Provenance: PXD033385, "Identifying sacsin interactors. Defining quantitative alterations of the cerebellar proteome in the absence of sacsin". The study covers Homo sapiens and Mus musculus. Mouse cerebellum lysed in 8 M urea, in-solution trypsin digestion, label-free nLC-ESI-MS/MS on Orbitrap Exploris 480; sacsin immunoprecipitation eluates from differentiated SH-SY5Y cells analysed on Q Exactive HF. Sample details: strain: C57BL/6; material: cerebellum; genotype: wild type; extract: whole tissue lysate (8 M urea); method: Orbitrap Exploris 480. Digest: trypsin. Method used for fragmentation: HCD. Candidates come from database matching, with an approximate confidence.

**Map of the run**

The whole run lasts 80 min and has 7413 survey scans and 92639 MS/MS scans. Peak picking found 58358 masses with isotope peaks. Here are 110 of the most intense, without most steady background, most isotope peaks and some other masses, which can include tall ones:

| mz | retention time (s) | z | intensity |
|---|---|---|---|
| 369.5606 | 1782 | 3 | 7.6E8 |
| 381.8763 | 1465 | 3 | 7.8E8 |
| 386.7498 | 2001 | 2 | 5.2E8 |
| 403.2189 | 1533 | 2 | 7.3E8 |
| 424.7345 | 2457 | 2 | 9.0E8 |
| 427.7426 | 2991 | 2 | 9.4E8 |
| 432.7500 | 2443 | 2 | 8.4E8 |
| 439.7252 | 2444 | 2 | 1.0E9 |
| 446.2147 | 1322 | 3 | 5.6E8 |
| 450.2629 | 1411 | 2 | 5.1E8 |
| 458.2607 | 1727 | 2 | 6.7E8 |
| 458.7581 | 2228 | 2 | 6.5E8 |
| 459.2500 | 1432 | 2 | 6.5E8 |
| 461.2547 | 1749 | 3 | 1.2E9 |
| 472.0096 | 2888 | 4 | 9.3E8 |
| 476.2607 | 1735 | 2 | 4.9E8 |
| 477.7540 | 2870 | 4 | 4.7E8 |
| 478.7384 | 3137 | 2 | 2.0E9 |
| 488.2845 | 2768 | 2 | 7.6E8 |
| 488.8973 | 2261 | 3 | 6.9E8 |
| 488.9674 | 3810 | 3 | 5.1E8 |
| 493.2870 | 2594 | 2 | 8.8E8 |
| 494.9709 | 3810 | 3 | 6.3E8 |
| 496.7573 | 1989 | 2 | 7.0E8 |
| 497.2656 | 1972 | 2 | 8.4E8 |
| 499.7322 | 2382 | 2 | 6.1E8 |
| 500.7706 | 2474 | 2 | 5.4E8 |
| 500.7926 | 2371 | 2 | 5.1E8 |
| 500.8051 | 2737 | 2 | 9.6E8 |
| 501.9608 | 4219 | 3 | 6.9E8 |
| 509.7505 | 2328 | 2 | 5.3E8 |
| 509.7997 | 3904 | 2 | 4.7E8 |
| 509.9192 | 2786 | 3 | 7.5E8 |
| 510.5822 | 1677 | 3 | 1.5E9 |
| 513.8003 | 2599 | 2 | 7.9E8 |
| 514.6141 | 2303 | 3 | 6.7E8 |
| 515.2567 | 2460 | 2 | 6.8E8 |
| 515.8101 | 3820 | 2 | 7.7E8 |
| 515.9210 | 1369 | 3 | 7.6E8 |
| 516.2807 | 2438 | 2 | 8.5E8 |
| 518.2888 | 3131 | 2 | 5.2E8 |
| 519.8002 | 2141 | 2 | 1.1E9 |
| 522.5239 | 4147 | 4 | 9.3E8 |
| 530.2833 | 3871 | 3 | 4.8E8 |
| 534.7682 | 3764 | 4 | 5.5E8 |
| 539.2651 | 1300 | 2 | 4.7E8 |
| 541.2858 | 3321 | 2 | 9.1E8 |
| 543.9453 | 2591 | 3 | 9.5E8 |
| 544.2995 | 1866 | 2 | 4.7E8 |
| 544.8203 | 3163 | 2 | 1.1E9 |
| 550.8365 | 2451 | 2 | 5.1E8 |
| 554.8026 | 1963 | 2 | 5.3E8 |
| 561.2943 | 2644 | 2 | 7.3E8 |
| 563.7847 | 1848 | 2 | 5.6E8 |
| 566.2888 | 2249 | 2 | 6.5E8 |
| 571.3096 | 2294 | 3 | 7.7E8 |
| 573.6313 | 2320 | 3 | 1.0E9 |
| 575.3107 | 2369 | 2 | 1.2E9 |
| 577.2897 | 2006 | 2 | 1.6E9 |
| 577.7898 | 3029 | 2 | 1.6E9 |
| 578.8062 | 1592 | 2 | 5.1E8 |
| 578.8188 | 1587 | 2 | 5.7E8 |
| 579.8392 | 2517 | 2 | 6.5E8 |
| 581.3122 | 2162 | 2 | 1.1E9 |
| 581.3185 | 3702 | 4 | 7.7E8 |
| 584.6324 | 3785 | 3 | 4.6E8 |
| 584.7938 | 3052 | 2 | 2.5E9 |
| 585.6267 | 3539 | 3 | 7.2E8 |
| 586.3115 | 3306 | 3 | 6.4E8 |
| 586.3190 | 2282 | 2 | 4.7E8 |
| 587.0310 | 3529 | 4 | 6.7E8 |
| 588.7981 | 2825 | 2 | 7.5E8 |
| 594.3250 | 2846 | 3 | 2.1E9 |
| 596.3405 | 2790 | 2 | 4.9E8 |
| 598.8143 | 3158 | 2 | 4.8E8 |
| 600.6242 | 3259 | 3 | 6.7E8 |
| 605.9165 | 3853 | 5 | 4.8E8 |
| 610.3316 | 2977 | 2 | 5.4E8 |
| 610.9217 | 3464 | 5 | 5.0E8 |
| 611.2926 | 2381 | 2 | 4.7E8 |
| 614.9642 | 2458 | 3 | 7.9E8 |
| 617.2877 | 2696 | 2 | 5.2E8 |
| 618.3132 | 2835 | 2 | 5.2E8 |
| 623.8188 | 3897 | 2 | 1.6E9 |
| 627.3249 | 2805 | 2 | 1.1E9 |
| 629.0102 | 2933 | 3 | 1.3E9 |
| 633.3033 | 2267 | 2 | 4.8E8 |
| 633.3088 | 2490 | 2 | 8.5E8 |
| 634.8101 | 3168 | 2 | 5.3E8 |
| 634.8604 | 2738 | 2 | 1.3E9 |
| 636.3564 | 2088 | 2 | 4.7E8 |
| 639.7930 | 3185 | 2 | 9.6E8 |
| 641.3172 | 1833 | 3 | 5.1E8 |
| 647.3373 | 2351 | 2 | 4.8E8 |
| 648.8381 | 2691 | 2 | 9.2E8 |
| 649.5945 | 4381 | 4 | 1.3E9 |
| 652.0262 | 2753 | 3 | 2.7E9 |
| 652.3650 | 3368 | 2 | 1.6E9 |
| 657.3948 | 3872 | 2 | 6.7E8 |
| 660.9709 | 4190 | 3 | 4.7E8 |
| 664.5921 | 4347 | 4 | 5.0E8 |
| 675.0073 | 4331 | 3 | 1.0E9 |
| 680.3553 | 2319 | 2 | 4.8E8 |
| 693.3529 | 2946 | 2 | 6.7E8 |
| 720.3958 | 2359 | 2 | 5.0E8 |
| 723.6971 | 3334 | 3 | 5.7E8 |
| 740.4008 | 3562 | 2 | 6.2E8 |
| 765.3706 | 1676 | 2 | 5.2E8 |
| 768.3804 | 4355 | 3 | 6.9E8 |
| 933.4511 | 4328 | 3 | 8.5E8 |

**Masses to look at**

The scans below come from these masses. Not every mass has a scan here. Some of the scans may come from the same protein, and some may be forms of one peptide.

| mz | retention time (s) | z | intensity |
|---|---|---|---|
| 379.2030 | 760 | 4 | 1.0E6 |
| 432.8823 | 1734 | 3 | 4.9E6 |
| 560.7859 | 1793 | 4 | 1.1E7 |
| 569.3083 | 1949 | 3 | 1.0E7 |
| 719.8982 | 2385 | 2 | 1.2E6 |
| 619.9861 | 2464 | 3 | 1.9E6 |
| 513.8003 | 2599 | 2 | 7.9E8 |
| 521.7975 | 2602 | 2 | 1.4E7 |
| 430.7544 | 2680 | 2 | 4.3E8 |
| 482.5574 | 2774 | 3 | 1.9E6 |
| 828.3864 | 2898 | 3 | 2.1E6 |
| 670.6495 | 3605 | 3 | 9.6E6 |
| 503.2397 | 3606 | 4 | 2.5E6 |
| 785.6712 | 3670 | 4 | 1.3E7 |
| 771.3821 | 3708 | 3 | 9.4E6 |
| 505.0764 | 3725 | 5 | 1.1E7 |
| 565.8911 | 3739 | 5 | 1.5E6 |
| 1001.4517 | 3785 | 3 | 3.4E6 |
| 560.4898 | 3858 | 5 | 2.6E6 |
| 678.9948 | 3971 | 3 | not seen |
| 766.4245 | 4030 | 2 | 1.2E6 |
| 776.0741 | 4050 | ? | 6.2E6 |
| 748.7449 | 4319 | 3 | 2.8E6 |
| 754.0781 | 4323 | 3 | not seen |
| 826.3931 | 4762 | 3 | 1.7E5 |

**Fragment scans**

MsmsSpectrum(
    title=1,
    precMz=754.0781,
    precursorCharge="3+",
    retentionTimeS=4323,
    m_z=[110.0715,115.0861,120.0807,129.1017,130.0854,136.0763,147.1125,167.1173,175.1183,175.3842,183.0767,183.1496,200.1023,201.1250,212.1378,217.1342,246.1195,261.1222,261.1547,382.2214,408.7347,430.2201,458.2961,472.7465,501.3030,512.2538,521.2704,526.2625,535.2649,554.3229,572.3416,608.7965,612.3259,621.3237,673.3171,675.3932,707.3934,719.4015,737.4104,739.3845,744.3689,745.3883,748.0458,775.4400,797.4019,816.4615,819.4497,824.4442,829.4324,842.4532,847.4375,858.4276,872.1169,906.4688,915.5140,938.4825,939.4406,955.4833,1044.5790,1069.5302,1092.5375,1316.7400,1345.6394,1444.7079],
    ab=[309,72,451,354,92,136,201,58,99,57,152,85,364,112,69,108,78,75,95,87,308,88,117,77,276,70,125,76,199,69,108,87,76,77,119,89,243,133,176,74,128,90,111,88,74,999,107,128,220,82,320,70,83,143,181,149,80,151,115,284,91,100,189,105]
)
Peak annotations: 147.11: y1 +K, 458.30: y4 +PLT, 775.44: y7 +GLM(ox), 906.47: y8 +M, 1316.74: y12, 707.39: y13++ +P, 382.22: b4, 847.44: b9, 472.75: b10++ +P, 521.27: b11++ +P, 621.32: b13++ +LS, 129.10: y1-H2O, 130.09: y1-NH3, 675.39: y13-CH4SO++, 829.43: b9-H2O, 612.33: b13-H2O++, 819.45: b17-H2O++
Best candidate: GAPRPPPSSPPLSIMGLM(ox)PLTK - probable

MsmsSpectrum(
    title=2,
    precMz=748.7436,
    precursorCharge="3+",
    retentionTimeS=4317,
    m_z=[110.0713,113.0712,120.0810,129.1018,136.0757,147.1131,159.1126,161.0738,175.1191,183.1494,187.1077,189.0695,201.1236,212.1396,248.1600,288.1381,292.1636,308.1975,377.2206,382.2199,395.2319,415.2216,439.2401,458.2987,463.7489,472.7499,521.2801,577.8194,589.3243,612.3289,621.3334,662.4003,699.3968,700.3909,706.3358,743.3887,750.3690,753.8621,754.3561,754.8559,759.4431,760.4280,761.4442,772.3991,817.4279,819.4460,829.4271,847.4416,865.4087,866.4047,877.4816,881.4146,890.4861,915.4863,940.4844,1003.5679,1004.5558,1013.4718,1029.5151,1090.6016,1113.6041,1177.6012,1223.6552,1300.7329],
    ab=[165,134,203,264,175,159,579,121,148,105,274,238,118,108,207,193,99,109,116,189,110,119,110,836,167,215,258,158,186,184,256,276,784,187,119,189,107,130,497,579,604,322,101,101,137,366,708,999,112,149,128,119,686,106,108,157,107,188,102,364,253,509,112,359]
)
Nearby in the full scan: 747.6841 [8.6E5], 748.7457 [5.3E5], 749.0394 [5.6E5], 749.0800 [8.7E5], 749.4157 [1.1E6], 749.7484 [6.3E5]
Compared with scan 1, the neutral mass is about 16.00 Da lighter. The peaks in common include that scan's b4, b9, b10++, b11++, b13++, y1 and y4. Shifted by that mass, divided by the ion's charge: scan 1's y7 to 759.44, y12 to 1300.73, y13++ to 699.40.
Peak annotations: 147.11: y1 +K, 248.16: y2 +T, 458.30: y4 +PL, 759.44: y7 +GLM, 890.49: y8 +M, 1003.57: y9 +I, 1090.60: y10 +S, 1300.73: y12 +PL, 699.40: y13++ +P, 382.22: b4, 847.44: b9, 472.75: b10++ +P, 521.28: b11++ +P, 577.82: b12++ +L, 621.33: b13++ +S, 743.39: b15++ +IM, 129.10: y1-H2O, 829.43: b9-H2O, 415.22: b9-H2O++, 463.75: b10-H2O++, 1223.66: b13-H2O, 612.33: b13-H2O++, 819.45: b17-H2O++, 161.07: internal MG-CO, 189.07: internal MG, 201.12: internal LS, 292.16: internal PPP, 308.20: internal PPL, 395.23: internal SPPL
Best candidate: GAPRPPPSSPPLSIMGLMPLTK - secure

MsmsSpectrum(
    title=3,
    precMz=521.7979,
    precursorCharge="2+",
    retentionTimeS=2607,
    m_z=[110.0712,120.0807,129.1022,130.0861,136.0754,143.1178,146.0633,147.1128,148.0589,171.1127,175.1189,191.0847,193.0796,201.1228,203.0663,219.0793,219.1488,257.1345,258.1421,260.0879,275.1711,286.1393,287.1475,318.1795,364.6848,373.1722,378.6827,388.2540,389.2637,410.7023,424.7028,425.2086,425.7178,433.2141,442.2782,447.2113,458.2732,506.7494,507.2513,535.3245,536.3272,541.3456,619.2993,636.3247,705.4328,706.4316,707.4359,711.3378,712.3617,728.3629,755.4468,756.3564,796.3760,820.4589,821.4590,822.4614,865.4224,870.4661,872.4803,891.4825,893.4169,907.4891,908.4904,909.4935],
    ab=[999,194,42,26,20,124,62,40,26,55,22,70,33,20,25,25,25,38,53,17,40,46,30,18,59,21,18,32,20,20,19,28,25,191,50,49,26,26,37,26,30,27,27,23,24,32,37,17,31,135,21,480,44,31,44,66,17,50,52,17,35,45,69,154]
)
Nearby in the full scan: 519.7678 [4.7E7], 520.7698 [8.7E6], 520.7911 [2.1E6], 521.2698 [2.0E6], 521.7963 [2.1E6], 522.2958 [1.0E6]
Peak annotations: nothing assigned
Best candidate: no peptide assigned

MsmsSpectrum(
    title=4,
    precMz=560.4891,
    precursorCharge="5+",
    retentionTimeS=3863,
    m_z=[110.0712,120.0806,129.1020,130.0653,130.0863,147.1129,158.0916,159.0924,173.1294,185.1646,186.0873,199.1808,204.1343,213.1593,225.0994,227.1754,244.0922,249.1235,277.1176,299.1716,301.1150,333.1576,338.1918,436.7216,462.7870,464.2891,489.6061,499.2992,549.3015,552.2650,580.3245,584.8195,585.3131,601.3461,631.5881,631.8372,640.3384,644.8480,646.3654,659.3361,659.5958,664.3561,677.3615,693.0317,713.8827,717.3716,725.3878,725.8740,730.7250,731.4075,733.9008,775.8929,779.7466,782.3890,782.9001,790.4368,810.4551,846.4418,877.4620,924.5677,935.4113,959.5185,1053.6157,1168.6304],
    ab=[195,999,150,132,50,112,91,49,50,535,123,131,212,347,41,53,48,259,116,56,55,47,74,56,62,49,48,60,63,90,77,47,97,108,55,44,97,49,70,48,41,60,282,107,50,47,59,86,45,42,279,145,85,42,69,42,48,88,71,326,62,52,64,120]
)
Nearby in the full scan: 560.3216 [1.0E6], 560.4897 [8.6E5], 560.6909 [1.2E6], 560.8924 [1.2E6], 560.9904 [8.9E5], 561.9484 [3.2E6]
Peak annotations: 147.11: y1 +K, 204.13: y2 +G, 338.19: y6++, 846.44: y8 +GN, 959.52: y9 +L, 580.32: y11++ +SL, 644.85: y12++ +Q(deam), 877.46: y16++, 585.31: y16+++, 693.03: y19+++ +SHV, 730.73: y20+++ +L, 779.75: y21+++ +F, 277.12: b2 +FE, 129.10: y1-H2O, 130.09: y1-NH3, 249.12: a2, 333.16: internal NAF, 110.07: immonium H, 120.08: immonium F
Best candidate: FENAFLSHVISQHQ(deam)SLLGNIRSDGK - favoured; or FENAFLSHVISQ(deam)HQSLLGNIRSDGK - outside chance; or FEN(deam)AFLSHVISQHQSLLGNIRSDGK - outside chance
The fragments leave the site open.

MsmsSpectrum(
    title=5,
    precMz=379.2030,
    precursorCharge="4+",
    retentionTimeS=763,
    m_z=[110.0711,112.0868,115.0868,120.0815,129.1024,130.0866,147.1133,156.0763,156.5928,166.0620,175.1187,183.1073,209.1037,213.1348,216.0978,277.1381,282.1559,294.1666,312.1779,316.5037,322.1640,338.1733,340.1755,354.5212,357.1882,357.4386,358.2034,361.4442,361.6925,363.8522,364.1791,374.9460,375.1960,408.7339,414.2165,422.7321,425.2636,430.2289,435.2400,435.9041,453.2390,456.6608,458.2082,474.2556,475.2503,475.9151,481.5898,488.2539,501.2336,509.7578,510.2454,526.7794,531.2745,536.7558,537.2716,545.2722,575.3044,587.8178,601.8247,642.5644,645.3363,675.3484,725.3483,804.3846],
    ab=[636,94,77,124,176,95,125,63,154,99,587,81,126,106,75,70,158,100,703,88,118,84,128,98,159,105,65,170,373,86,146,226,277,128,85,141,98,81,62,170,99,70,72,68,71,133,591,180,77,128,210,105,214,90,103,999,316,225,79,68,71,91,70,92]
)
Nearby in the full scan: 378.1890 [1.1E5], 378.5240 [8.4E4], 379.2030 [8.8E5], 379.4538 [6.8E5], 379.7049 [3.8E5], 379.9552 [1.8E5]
Peak annotations: 175.12: y1 +R, 312.18: y2 +H, 156.59: y2++, 425.26: y3 +I, 213.13: y3++, 526.78: y8++, 575.30: y9++ +P, 435.90: y10+++ +R, 481.59: y11+++ +H, 361.44: y11++++, 209.10: b2 +AH, 183.11: b3++ +R, 422.73: b7++, 282.16: b7+++, 488.25: b8++ +M, 545.27: b9++ +N, 363.85: b9+++, 601.82: b10++ +I, 294.17: y2-H2O, 414.22: b7-NH3++, 536.76: b9-NH3++, 374.95: precursor-NH3++++, 110.07: immonium H, 112.09: immonium R-NH3, 375.20: precursor-NH3++++ 13C
Best candidate: AHRPPREMNIHR - secure

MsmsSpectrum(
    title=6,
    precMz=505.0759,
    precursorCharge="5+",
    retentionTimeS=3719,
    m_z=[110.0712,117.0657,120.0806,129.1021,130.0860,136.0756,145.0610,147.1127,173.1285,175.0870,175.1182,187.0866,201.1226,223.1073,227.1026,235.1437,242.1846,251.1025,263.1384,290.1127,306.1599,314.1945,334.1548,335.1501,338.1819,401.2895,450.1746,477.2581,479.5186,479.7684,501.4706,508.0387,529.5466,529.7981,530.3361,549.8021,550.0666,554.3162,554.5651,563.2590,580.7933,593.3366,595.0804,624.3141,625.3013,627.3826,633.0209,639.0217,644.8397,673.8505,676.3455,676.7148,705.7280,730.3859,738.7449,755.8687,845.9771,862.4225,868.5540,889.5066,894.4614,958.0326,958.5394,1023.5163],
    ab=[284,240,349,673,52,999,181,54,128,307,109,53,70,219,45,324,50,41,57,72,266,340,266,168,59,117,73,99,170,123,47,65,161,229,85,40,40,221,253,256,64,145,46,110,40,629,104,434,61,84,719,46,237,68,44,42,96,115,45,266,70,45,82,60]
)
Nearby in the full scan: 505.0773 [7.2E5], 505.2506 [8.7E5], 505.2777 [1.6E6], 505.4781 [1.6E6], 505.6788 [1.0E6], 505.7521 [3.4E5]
Peak annotations: 175.12: y1 +R, 401.29: y3 +LL, 530.34: y4 +E, 627.38: y5 +P, 314.19: y5++, 868.55: y7 +LK, 845.98: y14++, 889.51: y15++ +S, 593.34: y15+++, 958.03: y16++ +H, 639.02: y16+++, 676.71: y17+++ +I, 705.73: y18+++ +S, 738.74: y19+++ +V, 145.06: b2 +GS, 290.11: b3-H2O, 117.07: a2, 501.47: precursor-H2O^5, 173.13: internal SI-CO, 201.12: internal SI, 223.11: internal SY-CO, 227.10: internal PE, 235.14: internal YV-CO, 242.18: internal LK, 251.10: internal SY, 263.14: internal YV, 338.18: internal SIH, 110.07: immonium H, 120.08: immonium F, 136.08: immonium Y, 958.54: y16++ 13C
Best candidate: GSYVSIHSSGFRDFLLKPELLR - secure
Likely interfering peptide: FWLIDC(cam)R (2+, m/z 505.25): 334.15: b2, 335.15: y2, 450.17: y3, 563.26: y4, 676.35: y5, 862.42: y6

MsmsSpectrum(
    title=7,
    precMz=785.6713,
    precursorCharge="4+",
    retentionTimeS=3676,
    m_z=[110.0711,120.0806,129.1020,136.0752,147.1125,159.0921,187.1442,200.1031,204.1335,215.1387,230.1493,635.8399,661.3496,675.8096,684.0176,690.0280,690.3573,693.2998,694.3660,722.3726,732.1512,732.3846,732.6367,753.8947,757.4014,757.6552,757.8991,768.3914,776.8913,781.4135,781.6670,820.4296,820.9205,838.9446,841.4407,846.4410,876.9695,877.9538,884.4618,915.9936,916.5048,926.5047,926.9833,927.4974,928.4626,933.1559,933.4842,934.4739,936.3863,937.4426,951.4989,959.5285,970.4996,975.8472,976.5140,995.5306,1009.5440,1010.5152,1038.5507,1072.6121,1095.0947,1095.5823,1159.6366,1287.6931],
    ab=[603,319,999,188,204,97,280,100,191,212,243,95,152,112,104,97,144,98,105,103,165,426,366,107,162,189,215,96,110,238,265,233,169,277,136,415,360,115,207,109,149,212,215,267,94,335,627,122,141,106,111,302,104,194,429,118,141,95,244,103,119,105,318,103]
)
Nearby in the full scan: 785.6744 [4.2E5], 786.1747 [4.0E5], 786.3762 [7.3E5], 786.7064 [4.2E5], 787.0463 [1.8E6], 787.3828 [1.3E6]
Peak annotations: 147.11: y1 +K, 204.13: y2 +G, 846.44: y8, 959.53: y9 +L, 1072.61: y10 +L, 1159.64: y11 +S, 1287.69: y12 +Q, 820.43: y15++ +SQH, 876.97: y16++ +I, 926.50: y17++ +V, 1038.55: y19++ +SH, 1095.09: y20++ +L, 933.16: y25+++, 975.85: y26+++ +K, 1009.54: y27+++ +T, 757.40: y27++++, 215.14: b2 +IT, 951.50: b8, 694.37: b12++, 926.98: b16++, 690.03: b18+++ +QS, 129.10: y1-H2O, 768.39: y14-NH3++, 933.48: b8-H2O, 934.47: b8-NH3, 635.84: b11-H2O++, 187.14: a2, 781.41: precursor-NH3++++, 230.15: internal TK, 110.07: immonium H, 120.08: immonium F, 690.36: b18+++ 13C, 757.66: y27++++ 13C, 757.90: y27++++ 13C2, 781.67: precursor-NH3++++ 13C
Best candidate: ITKFENAFLSHVISQHQSLLGNIRSDGK - secure

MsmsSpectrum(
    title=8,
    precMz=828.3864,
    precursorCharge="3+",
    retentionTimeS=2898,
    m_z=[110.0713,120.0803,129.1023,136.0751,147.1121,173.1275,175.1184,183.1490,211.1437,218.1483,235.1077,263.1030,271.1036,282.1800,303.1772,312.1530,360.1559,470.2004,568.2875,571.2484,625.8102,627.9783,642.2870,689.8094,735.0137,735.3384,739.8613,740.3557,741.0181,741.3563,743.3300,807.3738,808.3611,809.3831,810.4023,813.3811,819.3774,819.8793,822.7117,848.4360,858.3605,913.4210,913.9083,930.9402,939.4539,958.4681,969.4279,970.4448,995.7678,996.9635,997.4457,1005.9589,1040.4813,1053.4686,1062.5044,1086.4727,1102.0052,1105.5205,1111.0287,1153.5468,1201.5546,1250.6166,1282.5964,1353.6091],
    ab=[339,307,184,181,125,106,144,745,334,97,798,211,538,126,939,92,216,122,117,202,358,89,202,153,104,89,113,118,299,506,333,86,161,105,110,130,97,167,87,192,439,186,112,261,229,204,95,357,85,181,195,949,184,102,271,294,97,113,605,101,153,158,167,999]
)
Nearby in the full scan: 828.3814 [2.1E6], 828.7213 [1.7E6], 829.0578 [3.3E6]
Peak annotations: 271.10: y2 +HD, 470.20: y4 +AQ, 571.25: y5 +T, 642.29: y6 +A, 743.33: y7 +T, 858.36: y8 +D, 1086.47: y10 +DI, 1282.60: y12 +PV, 913.42: y17++, 970.44: y18++ +N, 1005.96: y19++ +A, 1062.50: y20++ +I, 1111.03: y21++ +P, 741.02: y21+++, 263.10: b2 +DF, 360.16: b3 +P, 1201.55: b11, 996.96: y19-H2O++, 997.45: y19-NH3++, 235.11: a2, 822.71: precursor-NH3+++, 183.15: internal PI-CO, 211.14: internal PI, 282.18: internal PIA, 110.07: immonium H, 120.08: immonium F, 741.36: y21+++ 13C
Best candidate: DFPIANGDRQSPVDIDTATAQHD - secure

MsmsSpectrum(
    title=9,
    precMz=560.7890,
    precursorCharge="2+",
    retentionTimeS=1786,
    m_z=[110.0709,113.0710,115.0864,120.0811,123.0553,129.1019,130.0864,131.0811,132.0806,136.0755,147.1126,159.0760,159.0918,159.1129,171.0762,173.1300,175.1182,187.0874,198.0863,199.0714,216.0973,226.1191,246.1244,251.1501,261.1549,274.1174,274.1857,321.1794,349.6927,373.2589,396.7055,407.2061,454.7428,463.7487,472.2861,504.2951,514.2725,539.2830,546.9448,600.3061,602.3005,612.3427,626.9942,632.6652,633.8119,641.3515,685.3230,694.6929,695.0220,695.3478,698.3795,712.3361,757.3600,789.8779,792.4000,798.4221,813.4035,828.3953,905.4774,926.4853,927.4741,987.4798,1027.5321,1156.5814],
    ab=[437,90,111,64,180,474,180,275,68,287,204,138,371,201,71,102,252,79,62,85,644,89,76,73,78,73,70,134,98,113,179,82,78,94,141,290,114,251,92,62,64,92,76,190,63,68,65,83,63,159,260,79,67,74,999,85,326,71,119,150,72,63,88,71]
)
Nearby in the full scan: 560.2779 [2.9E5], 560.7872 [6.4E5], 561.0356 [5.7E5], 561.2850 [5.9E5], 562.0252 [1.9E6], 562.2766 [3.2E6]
Peak annotations: 175.12: y1 +R, 695.35: y6, 792.40: y7 +P, 396.71: y7++, 905.48: y8 +L, 216.10: b2 +TN, 198.09: b2-H2O, 199.07: b2-NH3, 120.08: immonium F
Best candidate: TNLPSNTAFR - favoured

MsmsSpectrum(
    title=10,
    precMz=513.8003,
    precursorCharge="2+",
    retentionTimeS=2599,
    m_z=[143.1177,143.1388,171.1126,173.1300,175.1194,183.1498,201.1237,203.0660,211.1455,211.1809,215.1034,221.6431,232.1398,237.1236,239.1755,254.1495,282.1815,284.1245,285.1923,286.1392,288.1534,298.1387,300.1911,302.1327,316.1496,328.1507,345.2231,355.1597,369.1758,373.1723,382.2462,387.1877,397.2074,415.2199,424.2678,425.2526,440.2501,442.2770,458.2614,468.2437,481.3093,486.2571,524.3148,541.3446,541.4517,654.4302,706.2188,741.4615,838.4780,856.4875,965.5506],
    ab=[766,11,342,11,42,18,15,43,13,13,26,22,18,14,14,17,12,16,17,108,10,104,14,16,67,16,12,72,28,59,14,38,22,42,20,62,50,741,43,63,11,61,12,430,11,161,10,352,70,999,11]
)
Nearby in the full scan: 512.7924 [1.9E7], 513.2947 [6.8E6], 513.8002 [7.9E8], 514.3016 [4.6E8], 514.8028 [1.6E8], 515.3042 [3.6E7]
Peak annotations: 175.12: y1 +R, 232.14: y2 +G, 345.22: y3 +I, 442.28: y4 +P, 541.34: y5 +V, 654.43: y6 +L, 741.46: y7 +S, 856.49: y8 +D, 171.11: b2 +AV, 286.14: b3 +D, 373.17: b4 +S, 486.26: b5 +L, 424.27: y4-H2O, 425.25: y4-NH3, 524.31: y5-NH3, 838.48: y8-H2O, 355.16: b4-H2O, 468.24: b5-H2O, 143.12: a2, 458.26: a5, 173.13: internal SL-CO, 183.15: internal PI-CO, 201.12: internal SL, 203.07: internal DS, 211.15: internal PI, 215.10: internal VD, 282.18: internal SLV-H2O, 284.12: internal VDS-H2O, 298.14: internal DSL-H2O, 300.19: internal SLV, 302.13: internal VDS, 316.15: internal DSL, 415.22: internal VDSL
Best candidate: AVDSLVPIGR - secure

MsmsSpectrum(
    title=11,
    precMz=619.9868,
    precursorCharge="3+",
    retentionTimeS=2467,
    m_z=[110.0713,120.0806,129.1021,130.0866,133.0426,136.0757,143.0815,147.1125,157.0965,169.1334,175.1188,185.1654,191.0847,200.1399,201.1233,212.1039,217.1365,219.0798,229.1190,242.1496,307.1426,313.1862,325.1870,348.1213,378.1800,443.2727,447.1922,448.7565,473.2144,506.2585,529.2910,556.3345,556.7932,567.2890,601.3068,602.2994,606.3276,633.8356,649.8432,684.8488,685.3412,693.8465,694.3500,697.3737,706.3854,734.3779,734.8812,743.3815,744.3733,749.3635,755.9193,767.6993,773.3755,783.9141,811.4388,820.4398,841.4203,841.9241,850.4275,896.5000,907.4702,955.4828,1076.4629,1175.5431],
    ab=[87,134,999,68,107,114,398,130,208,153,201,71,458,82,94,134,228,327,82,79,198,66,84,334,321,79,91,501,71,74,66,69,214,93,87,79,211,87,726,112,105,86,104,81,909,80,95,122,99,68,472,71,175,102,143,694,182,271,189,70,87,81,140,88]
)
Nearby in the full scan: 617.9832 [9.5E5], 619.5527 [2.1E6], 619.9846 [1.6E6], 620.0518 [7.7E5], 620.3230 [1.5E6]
Peak annotations: 175.12: y1 +R, 896.50: y9, 448.76: y9++, 556.79: y11++ +TD, 606.33: y12++ +V, 649.84: y13++ +S, 706.39: y14++ +L, 755.92: y15++ +V, 820.44: y16++ +E, 219.08: b2 +SM, 348.12: b3 +E, 447.19: b4 +V, 697.37: y14-H2O++, 811.44: y16-H2O++, 191.08: a2, 201.12: internal LS, 229.12: internal EV
Best candidate: SMEVLSVTDGGSPVPARR - probable

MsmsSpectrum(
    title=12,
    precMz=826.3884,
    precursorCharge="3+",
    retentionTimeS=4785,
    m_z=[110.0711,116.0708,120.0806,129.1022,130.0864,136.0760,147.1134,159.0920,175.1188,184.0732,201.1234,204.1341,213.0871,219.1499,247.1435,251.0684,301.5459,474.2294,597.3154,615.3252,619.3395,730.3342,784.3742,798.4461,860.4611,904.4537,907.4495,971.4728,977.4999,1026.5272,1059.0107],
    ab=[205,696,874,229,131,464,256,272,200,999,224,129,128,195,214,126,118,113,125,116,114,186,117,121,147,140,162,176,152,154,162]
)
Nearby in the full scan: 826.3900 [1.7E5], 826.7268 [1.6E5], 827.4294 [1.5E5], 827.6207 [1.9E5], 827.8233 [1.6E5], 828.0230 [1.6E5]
Peak annotations: nothing assigned
Best candidate: none found

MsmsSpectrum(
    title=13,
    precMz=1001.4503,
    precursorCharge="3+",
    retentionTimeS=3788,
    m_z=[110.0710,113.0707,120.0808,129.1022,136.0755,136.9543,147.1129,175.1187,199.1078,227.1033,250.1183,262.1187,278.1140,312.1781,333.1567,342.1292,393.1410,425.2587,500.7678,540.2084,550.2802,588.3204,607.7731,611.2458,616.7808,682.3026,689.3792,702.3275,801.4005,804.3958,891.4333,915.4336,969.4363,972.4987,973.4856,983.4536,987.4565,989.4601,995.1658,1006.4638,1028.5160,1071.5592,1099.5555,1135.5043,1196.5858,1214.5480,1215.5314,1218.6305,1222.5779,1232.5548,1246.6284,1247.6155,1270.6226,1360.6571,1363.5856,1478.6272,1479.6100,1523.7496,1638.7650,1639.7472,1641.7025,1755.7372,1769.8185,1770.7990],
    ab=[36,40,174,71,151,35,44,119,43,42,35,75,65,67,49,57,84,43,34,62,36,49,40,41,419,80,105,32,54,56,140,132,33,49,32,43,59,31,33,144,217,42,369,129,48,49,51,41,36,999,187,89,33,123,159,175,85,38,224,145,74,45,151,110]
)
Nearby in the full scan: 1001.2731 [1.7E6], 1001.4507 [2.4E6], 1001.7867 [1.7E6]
Peak annotations: 175.12: y1 +R, 312.18: y2 +H, 425.26: y3 +L, 588.32: y4 +Y, 689.38: y5 +T, 804.40: y6 +D, 891.43: y7 +S, 1006.46: y8 +D, 1135.50: y9 +E, 1232.55: y10 +P, 616.78: y10++, 1363.59: y11 +M, 682.30: y11++, 1478.63: y12 +D, 1641.70: y13 +Y, 1755.74: y14 +N, 702.33: b6, 801.40: b7 +V, 915.43: b8 +N, 1028.52: b9 +I, 1099.56: b10 +A, 550.28: b10++, 1246.63: b11 +F, 1360.66: b12 +N, 1523.75: b13 +Y, 1638.77: b14 +D, 1769.82: b15 +M, 1214.55: y10-H2O, 1215.53: y10-NH3, 607.77: y10-H2O++, 989.46: b17-H2O++, 1071.56: a10, 1218.63: a11, 199.11: internal PE-CO, 227.10: internal PE, 250.12: internal NY-CO, 262.12: internal FN, 278.11: internal NY, 333.16: internal AFN, 342.13: internal PED, 393.14: internal NYD, 540.21: internal FNYD, 110.07: immonium H, 120.08: immonium F, 136.08: immonium Y
Best candidate: GMDIERVNIAFNYDMPEDSDTYLHR picked at isotope +1 - secure

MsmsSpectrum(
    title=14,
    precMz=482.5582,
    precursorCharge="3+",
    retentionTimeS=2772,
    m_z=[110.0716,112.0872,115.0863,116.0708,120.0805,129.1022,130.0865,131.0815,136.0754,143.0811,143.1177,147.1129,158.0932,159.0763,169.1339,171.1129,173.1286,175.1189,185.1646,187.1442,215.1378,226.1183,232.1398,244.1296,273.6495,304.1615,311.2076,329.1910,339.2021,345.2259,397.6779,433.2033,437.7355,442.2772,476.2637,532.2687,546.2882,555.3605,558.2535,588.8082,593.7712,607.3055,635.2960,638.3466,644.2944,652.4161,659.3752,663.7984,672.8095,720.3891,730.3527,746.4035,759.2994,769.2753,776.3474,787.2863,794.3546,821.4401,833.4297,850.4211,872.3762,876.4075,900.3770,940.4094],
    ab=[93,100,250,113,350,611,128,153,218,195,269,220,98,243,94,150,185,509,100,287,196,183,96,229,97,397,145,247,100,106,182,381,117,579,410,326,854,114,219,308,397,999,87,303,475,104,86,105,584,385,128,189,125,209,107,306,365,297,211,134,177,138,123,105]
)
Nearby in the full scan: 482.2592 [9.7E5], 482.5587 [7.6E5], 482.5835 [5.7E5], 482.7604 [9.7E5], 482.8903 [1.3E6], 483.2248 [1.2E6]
Peak annotations: 175.12: y1 +R, 304.16: y2 +E, 433.20: y3 +E, 546.29: y4 +L, 273.65: y4++, 659.38: y5 +I, 746.40: y6 +S, 833.43: y7 +S, 558.25: y9++ +E(na)M, 593.77: y10++ +A, 644.29: y11++ +T, 672.81: y12++ +G, 159.08: b2 +TG, 787.29: b8, 900.38: b9 +I, 158.09: y1-NH3, 635.30: y11-H2O++, 663.80: y12-H2O++, 769.28: b8-H2O, 131.08: a2, 759.30: a8, 872.38: a9, 112.09: immonium R-NH3
Best candidate: TGTAEMSSILEER and a sodium ion in place of a proton (+21.982 Da), position not fixed by the fragments - probable

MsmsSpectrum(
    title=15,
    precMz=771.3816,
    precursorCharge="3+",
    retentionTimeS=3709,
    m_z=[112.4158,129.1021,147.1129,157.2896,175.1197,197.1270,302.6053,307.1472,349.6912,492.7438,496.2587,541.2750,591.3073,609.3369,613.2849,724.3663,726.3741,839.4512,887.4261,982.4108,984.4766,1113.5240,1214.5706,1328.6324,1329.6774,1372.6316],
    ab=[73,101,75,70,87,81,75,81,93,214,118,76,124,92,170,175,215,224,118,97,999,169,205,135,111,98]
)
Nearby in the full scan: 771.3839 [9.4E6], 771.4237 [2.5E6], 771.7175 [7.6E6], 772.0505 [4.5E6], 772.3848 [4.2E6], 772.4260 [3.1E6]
Peak annotations: 175.12: y1 +R, 496.26: y4 +SFS, 609.34: y5 +L, 724.37: y6 +D, 887.43: y7 +Y, 984.48: y8 +P, 492.74: y8++, 1113.52: y9 +E, 1214.57: y10 +T, 1372.63: y12 +SA, 613.28: b5, 307.15: b5++, 726.37: b6 +I, 839.45: b7 +L, 541.28: b10-NH3++, 591.31: b11-H2O++
Best candidate: PRMNNILTSATEPYDLSFSR - secure

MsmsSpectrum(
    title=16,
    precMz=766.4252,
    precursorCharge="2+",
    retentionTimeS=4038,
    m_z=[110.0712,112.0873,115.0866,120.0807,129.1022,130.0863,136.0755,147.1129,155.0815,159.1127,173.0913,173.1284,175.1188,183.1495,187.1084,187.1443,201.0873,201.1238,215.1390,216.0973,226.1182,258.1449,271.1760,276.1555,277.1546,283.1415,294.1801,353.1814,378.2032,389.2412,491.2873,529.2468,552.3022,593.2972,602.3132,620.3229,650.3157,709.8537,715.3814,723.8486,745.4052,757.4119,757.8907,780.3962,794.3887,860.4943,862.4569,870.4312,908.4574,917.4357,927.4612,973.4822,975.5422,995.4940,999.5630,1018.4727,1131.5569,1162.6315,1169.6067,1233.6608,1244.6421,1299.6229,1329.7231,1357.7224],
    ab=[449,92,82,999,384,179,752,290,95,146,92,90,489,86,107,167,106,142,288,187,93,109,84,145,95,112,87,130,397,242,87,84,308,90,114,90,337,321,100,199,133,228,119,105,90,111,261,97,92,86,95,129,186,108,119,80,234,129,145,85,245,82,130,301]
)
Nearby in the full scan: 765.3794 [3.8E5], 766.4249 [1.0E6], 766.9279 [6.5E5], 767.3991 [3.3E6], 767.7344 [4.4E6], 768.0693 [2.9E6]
Peak annotations: 175.12: y1 +R, 860.49: y7, 353.18: b4, 1018.47: b9, 1131.56: b10 +L, 1244.64: b11 +L, 1357.72: b12 +L, 271.18: y2-NH3, 1162.63: y9-NH3, 155.08: a2, 1329.72: a12, 757.41: precursor-H2O++, 112.09: immonium R-NH3, 136.08: immonium Y
Best candidate: (pyro)-QAVAYRQMSLLLR - secure

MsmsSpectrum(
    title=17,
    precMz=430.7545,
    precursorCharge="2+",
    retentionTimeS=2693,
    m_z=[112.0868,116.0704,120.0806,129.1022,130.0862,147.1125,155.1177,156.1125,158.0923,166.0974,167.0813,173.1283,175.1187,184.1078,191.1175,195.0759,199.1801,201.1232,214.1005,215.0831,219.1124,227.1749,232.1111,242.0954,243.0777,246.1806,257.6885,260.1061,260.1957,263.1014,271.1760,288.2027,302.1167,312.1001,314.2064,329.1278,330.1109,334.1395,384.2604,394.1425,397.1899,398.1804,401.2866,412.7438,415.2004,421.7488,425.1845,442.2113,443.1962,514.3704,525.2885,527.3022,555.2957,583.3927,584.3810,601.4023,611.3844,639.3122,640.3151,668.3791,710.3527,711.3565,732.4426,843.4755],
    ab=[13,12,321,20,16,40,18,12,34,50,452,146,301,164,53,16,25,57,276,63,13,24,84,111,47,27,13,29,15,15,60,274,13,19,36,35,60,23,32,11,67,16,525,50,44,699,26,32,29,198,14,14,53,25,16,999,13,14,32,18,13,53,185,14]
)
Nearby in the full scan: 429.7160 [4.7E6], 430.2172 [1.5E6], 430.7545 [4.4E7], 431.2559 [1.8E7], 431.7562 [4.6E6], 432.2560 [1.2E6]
Peak annotations: 175.12: y1 +R, 288.20: y2 +L, 401.29: y3 +L, 514.37: y4 +L, 257.69: y4++, 601.40: y5 +S, 732.44: y6 +M, 260.11: b2 +QM, 158.09: y1-NH3, 271.18: y2-NH3, 384.26: y3-NH3, 583.39: y5-H2O, 584.38: y5-NH3, 242.10: b2-H2O, 243.08: b2-NH3, 329.13: b3-H2O, 330.11: b3-NH3, 442.21: b4-H2O, 443.20: b4-NH3, 555.30: b5-H2O, 668.38: b6-H2O, 232.11: a2, 421.75: precursor-H2O++, 173.13: internal SL-CO, 199.18: internal LL-CO, 201.12: internal SL, 227.17: internal LL, 314.21: internal SLL, 112.09: immonium R-NH3
Best candidate: QMSLLLR - secure

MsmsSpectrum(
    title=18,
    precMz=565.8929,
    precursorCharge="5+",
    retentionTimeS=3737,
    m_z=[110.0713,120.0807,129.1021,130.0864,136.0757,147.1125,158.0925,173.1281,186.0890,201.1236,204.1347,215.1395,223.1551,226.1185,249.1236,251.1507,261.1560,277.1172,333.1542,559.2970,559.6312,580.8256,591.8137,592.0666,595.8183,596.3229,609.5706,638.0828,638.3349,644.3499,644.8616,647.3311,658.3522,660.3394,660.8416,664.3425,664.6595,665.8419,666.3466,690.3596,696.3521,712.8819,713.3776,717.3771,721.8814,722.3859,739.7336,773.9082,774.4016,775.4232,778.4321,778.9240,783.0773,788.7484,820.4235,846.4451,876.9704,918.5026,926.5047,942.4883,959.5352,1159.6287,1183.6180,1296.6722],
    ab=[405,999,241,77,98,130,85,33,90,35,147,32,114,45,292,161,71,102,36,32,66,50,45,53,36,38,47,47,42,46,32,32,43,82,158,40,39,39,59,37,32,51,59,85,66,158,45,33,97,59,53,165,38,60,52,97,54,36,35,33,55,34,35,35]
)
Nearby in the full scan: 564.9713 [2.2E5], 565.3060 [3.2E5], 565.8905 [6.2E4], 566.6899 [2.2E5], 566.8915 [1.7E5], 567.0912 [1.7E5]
Compared with scan 7, the neutral mass is about 314.23 Da lighter. Shared peaks include scan 7's y1, y2, y8, y9, y11, y15++, y16++ and y17++.
Peak annotations: 147.11: y1 +K, 204.13: y2 +G, 846.45: y8, 959.54: y9 +L, 1159.63: y11 +SL, 644.35: y12++ +Q, 712.88: y13++ +H, 820.42: y15++ +SQ, 876.97: y16++ +I, 926.50: y17++ +V, 739.73: y20+++ +LS(fo)H, 788.75: y21+++ +F, 277.12: b2 +FE, 129.10: y1-H2O, 130.09: y1-NH3, 658.35: y6-NH3, 942.49: y9-NH3, 249.12: a2, 158.09: internal NA-CO, 173.13: internal IS-CO, 186.09: internal NA, 201.12: internal IS, 333.15: internal NAF, 110.07: immonium H, 120.08: immonium F, 713.38: y13++ 13C
Best candidate: FENAFLS(fo)HVISQHQSLLGNIRSDGK - favoured

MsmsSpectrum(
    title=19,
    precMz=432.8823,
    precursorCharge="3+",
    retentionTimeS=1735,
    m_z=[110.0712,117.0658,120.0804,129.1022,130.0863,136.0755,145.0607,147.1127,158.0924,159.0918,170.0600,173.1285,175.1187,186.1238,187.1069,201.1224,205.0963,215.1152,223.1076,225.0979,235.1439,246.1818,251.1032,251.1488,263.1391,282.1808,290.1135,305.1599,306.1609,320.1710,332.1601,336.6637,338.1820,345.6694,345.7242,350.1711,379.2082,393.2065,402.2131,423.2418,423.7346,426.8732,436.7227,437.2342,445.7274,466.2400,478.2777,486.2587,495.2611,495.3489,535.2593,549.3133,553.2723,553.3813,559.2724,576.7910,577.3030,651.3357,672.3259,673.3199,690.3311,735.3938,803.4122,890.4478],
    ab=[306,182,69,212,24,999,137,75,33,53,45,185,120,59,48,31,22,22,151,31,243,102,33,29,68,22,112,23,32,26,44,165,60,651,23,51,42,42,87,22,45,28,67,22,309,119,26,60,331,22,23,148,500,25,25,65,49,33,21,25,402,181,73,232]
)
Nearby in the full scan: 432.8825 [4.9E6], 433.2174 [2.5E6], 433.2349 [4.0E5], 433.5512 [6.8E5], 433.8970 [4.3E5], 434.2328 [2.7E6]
Compared with scan 6, this peptide measures about 1224.72 Da lighter. Shared peaks include that scan's b2 and y1. Shifted by that mass, divided by the ion's charge: that scan's y16++ to 345.67 (y6++ here).
Peak annotations: 175.12: y1 +R, 379.21: y3 +GF, 466.24: y4 +S, 553.27: y5 +S, 690.33: y6 +H, 345.67: y6++, 803.41: y7 +I, 402.21: y7++, 890.45: y8 +S, 445.73: y8++, 495.26: y9++ +V, 576.79: y10++ +Y, 145.06: b2 +GS, 158.09: y1-NH3, 305.16: y2-NH3, 535.26: y5-H2O, 672.33: y6-H2O, 336.66: y6-H2O++, 393.21: y7-H2O++, 436.72: y8-H2O++, 486.26: y9-H2O++, 290.11: b3-H2O, 117.07: a2, 173.13: internal SI-CO, 187.11: internal VS, 201.12: internal SI, 205.10: internal GF, 223.11: internal SY-CO, 225.10: internal HS, 235.14: internal YV-CO, 251.10: internal SY, 251.15: internal IH, 263.14: internal YV, 320.17: internal SIH-H2O, 332.16: internal SYV-H2O, 338.18: internal SIH, 350.17: internal SYV, 110.07: immonium H, 120.08: immonium F, 136.08: immonium Y
Best candidate: GSYVSIHSSGFR - secure

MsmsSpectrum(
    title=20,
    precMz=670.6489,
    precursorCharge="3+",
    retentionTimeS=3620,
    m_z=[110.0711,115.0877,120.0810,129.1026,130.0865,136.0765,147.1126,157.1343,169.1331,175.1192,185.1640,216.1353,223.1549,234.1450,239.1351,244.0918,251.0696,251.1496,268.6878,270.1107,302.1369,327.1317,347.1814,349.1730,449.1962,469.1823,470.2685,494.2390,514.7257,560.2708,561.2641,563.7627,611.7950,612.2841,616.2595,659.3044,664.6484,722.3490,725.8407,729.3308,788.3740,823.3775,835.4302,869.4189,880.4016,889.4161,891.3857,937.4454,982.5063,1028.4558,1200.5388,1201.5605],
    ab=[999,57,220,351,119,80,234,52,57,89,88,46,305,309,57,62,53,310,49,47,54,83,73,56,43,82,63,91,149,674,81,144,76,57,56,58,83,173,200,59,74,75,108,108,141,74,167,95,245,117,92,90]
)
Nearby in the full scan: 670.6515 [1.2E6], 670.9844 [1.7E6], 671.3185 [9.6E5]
Peak annotations: 147.11: y1 +K, 234.15: y2 +S, 349.17: y3 +D, 560.27: y5 +PN, 788.37: y7 +ID, 891.39: y8 +C, 1028.46: y9 +H, 514.73: y9++, 823.38: y14++, 880.40: y15++ +N, 251.15: b2 +HL, 494.24: b4 +NE, 722.35: b6 +ID, 835.43: b7 +L, 982.51: b8 +F, 611.80: b10++ +HC, 725.84: b12++ +ID, 129.10: y1-H2O, 130.09: y1-NH3, 216.14: y2-H2O, 347.18: b3-H2O, 223.15: a2, 664.65: precursor-H2O+++, 244.09: internal NE, 327.13: internal DPN, 110.07: immonium H, 120.08: immonium F
Best candidate: HLNEIDLFHCIDPNDSK - secure

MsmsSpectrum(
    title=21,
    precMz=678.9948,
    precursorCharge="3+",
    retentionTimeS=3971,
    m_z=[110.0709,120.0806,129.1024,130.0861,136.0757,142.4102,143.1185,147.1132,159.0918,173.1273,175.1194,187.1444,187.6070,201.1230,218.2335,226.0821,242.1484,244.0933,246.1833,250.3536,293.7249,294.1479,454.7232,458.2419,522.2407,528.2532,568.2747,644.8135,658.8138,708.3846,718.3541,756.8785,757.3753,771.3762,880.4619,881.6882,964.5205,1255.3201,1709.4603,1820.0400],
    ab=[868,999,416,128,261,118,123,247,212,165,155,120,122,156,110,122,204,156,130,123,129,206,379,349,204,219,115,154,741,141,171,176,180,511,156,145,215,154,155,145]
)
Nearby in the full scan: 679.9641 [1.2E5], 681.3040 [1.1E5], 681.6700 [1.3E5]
Peak annotations: nothing assigned
Best candidate: unidentified

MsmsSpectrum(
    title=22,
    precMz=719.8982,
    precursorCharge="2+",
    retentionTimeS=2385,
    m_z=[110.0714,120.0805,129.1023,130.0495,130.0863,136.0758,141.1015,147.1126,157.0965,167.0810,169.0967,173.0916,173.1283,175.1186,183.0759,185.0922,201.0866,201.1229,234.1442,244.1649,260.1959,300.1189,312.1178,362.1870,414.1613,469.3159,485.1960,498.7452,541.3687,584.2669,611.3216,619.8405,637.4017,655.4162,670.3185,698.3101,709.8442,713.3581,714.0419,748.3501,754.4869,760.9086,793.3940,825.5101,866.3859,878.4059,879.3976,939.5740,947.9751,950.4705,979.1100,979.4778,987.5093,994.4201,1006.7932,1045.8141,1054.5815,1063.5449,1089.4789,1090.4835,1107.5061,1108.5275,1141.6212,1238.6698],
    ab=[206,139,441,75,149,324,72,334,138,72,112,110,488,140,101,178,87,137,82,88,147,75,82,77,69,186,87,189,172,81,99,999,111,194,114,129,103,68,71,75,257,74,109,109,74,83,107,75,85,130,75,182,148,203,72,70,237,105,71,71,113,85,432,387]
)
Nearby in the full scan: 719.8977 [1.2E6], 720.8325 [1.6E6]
Peak annotations: 147.11: y1 +K, 260.20: y2 +L, 541.37: y5 +PAI, 655.42: y6 +N, 754.49: y7 +V, 825.51: y8 +A, 1054.58: y10 +DN, 1141.62: y11 +S, 1238.67: y12 +P, 619.84: y12++, 201.12: b2 +TV, 129.10: y1-H2O, 130.09: y1-NH3, 611.32: y12-NH3++, 173.13: a2, 141.10: internal PA-CO, 157.10: internal PS-CO, 167.08: internal PS-H2O, 169.10: internal PA, 185.09: internal PS, 300.12: internal PSD, 414.16: internal PSDN, 485.20: internal PSDNA, 584.27: internal PSDNAV
Best candidate: TVPSDNAVNPAILK - secure

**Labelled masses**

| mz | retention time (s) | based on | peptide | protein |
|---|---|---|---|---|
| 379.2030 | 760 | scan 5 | AHRPPREMNIHR | Shisa6 (or a close relative) |
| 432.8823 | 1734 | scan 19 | GSYVSIHSSGFR | Ddx39b (or a close relative) |
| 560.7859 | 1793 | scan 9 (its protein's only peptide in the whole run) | TNLPSNTAFR (uncertain) | Aox3 (or a close relative), if the peptide is right (rests on one peptide) |
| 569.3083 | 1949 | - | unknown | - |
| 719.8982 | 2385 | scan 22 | TVPSDNAVNPAILK | Gabbr2 |
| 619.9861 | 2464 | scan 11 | SMEVLSVTDGGSPVPARR | Brsk2 |
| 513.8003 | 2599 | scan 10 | AVDSLVPIGR | Atp5f1a |
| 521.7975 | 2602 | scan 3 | unknown | - |
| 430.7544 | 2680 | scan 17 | QMSLLLR | Atp5f1a |
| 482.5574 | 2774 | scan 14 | TGTAEMSSILEER + a sodium ion in place of a proton (+21.982 Da) (site open) | Atp5f1a |
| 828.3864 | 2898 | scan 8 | DFPIANGDRQSPVDIDTATAQHD | Ca2 |
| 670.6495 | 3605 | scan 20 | HLNEIDLFHCIDPNDSK | Ptges3 |
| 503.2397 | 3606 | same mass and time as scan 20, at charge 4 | HLNEIDLFHCIDPNDSK | Ptges3 |
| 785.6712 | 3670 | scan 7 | ITKFENAFLSHVISQHQSLLGNIRSDGK | Atp5f1a |
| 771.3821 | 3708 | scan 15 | PRMNNILTSATEPYDLSFSR | Shisa6 (or a close relative) |
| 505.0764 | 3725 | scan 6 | GSYVSIHSSGFRDFLLKPELLR | Ddx39b (or a close relative) |
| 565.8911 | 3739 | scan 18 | FENAFLS(fo)HVISQHQSLLGNIRSDGK (uncertain) | Atp5f1a, if the peptide is right |
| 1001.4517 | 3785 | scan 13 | GMDIERVNIAFNYDMPEDSDTYLHR picked at isotope +1 | Ddx39b |
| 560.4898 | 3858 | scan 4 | FENAFLSHVISQHQ(deam)SLLGNIRSDGK (site uncertain) | Atp5f1a |
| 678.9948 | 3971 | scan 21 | unknown | - |
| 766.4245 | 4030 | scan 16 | (pyro)-QAVAYRQMSLLLR | Atp5f1a |
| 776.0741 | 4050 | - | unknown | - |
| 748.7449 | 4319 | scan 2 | GAPRPPPSSPPLSIMGLMPLTK | Gabbr2 |
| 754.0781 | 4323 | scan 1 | GAPRPPPSSPPLSIMGLM(ox)PLTK | Gabbr2 |
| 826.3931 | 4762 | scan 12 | unknown | - |

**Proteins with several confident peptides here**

- Scans 1, 2 and 22: 2 peptides of Gamma-aminobutyric acid type B receptor subunit 2 (Gabbr2, Q80T41). These scans cover residues 44-65 and 174-187 of its 940 residues.
- Scans 4, 7, 10, 14, 16 and 17: 6 peptides of ATP synthase F(1) complex subunit alpha, mitochondrial (Atp5f1a, Q03265). These scans cover residues 46-58, 195-204, 317-329 and 504-531 of its 553 residues. Scan 18 may belong here too.
- Scans 5 and 15: 2 peptides of Isoform 2 of Protein shisa-6 (Shisa6, Q3UH99-2). These scans cover residues 208-219 and 326-345 of its 557 residues. Each could also come from a close relative.
- Scans 6, 13 and 19: 3 peptides of Spliceosome RNA helicase Ddx39b (Ddx39b, Q9Z1N5). These scans cover residues 37-58 and 350-374 of its 428 residues. 2 of the peptides could also come from a close relative.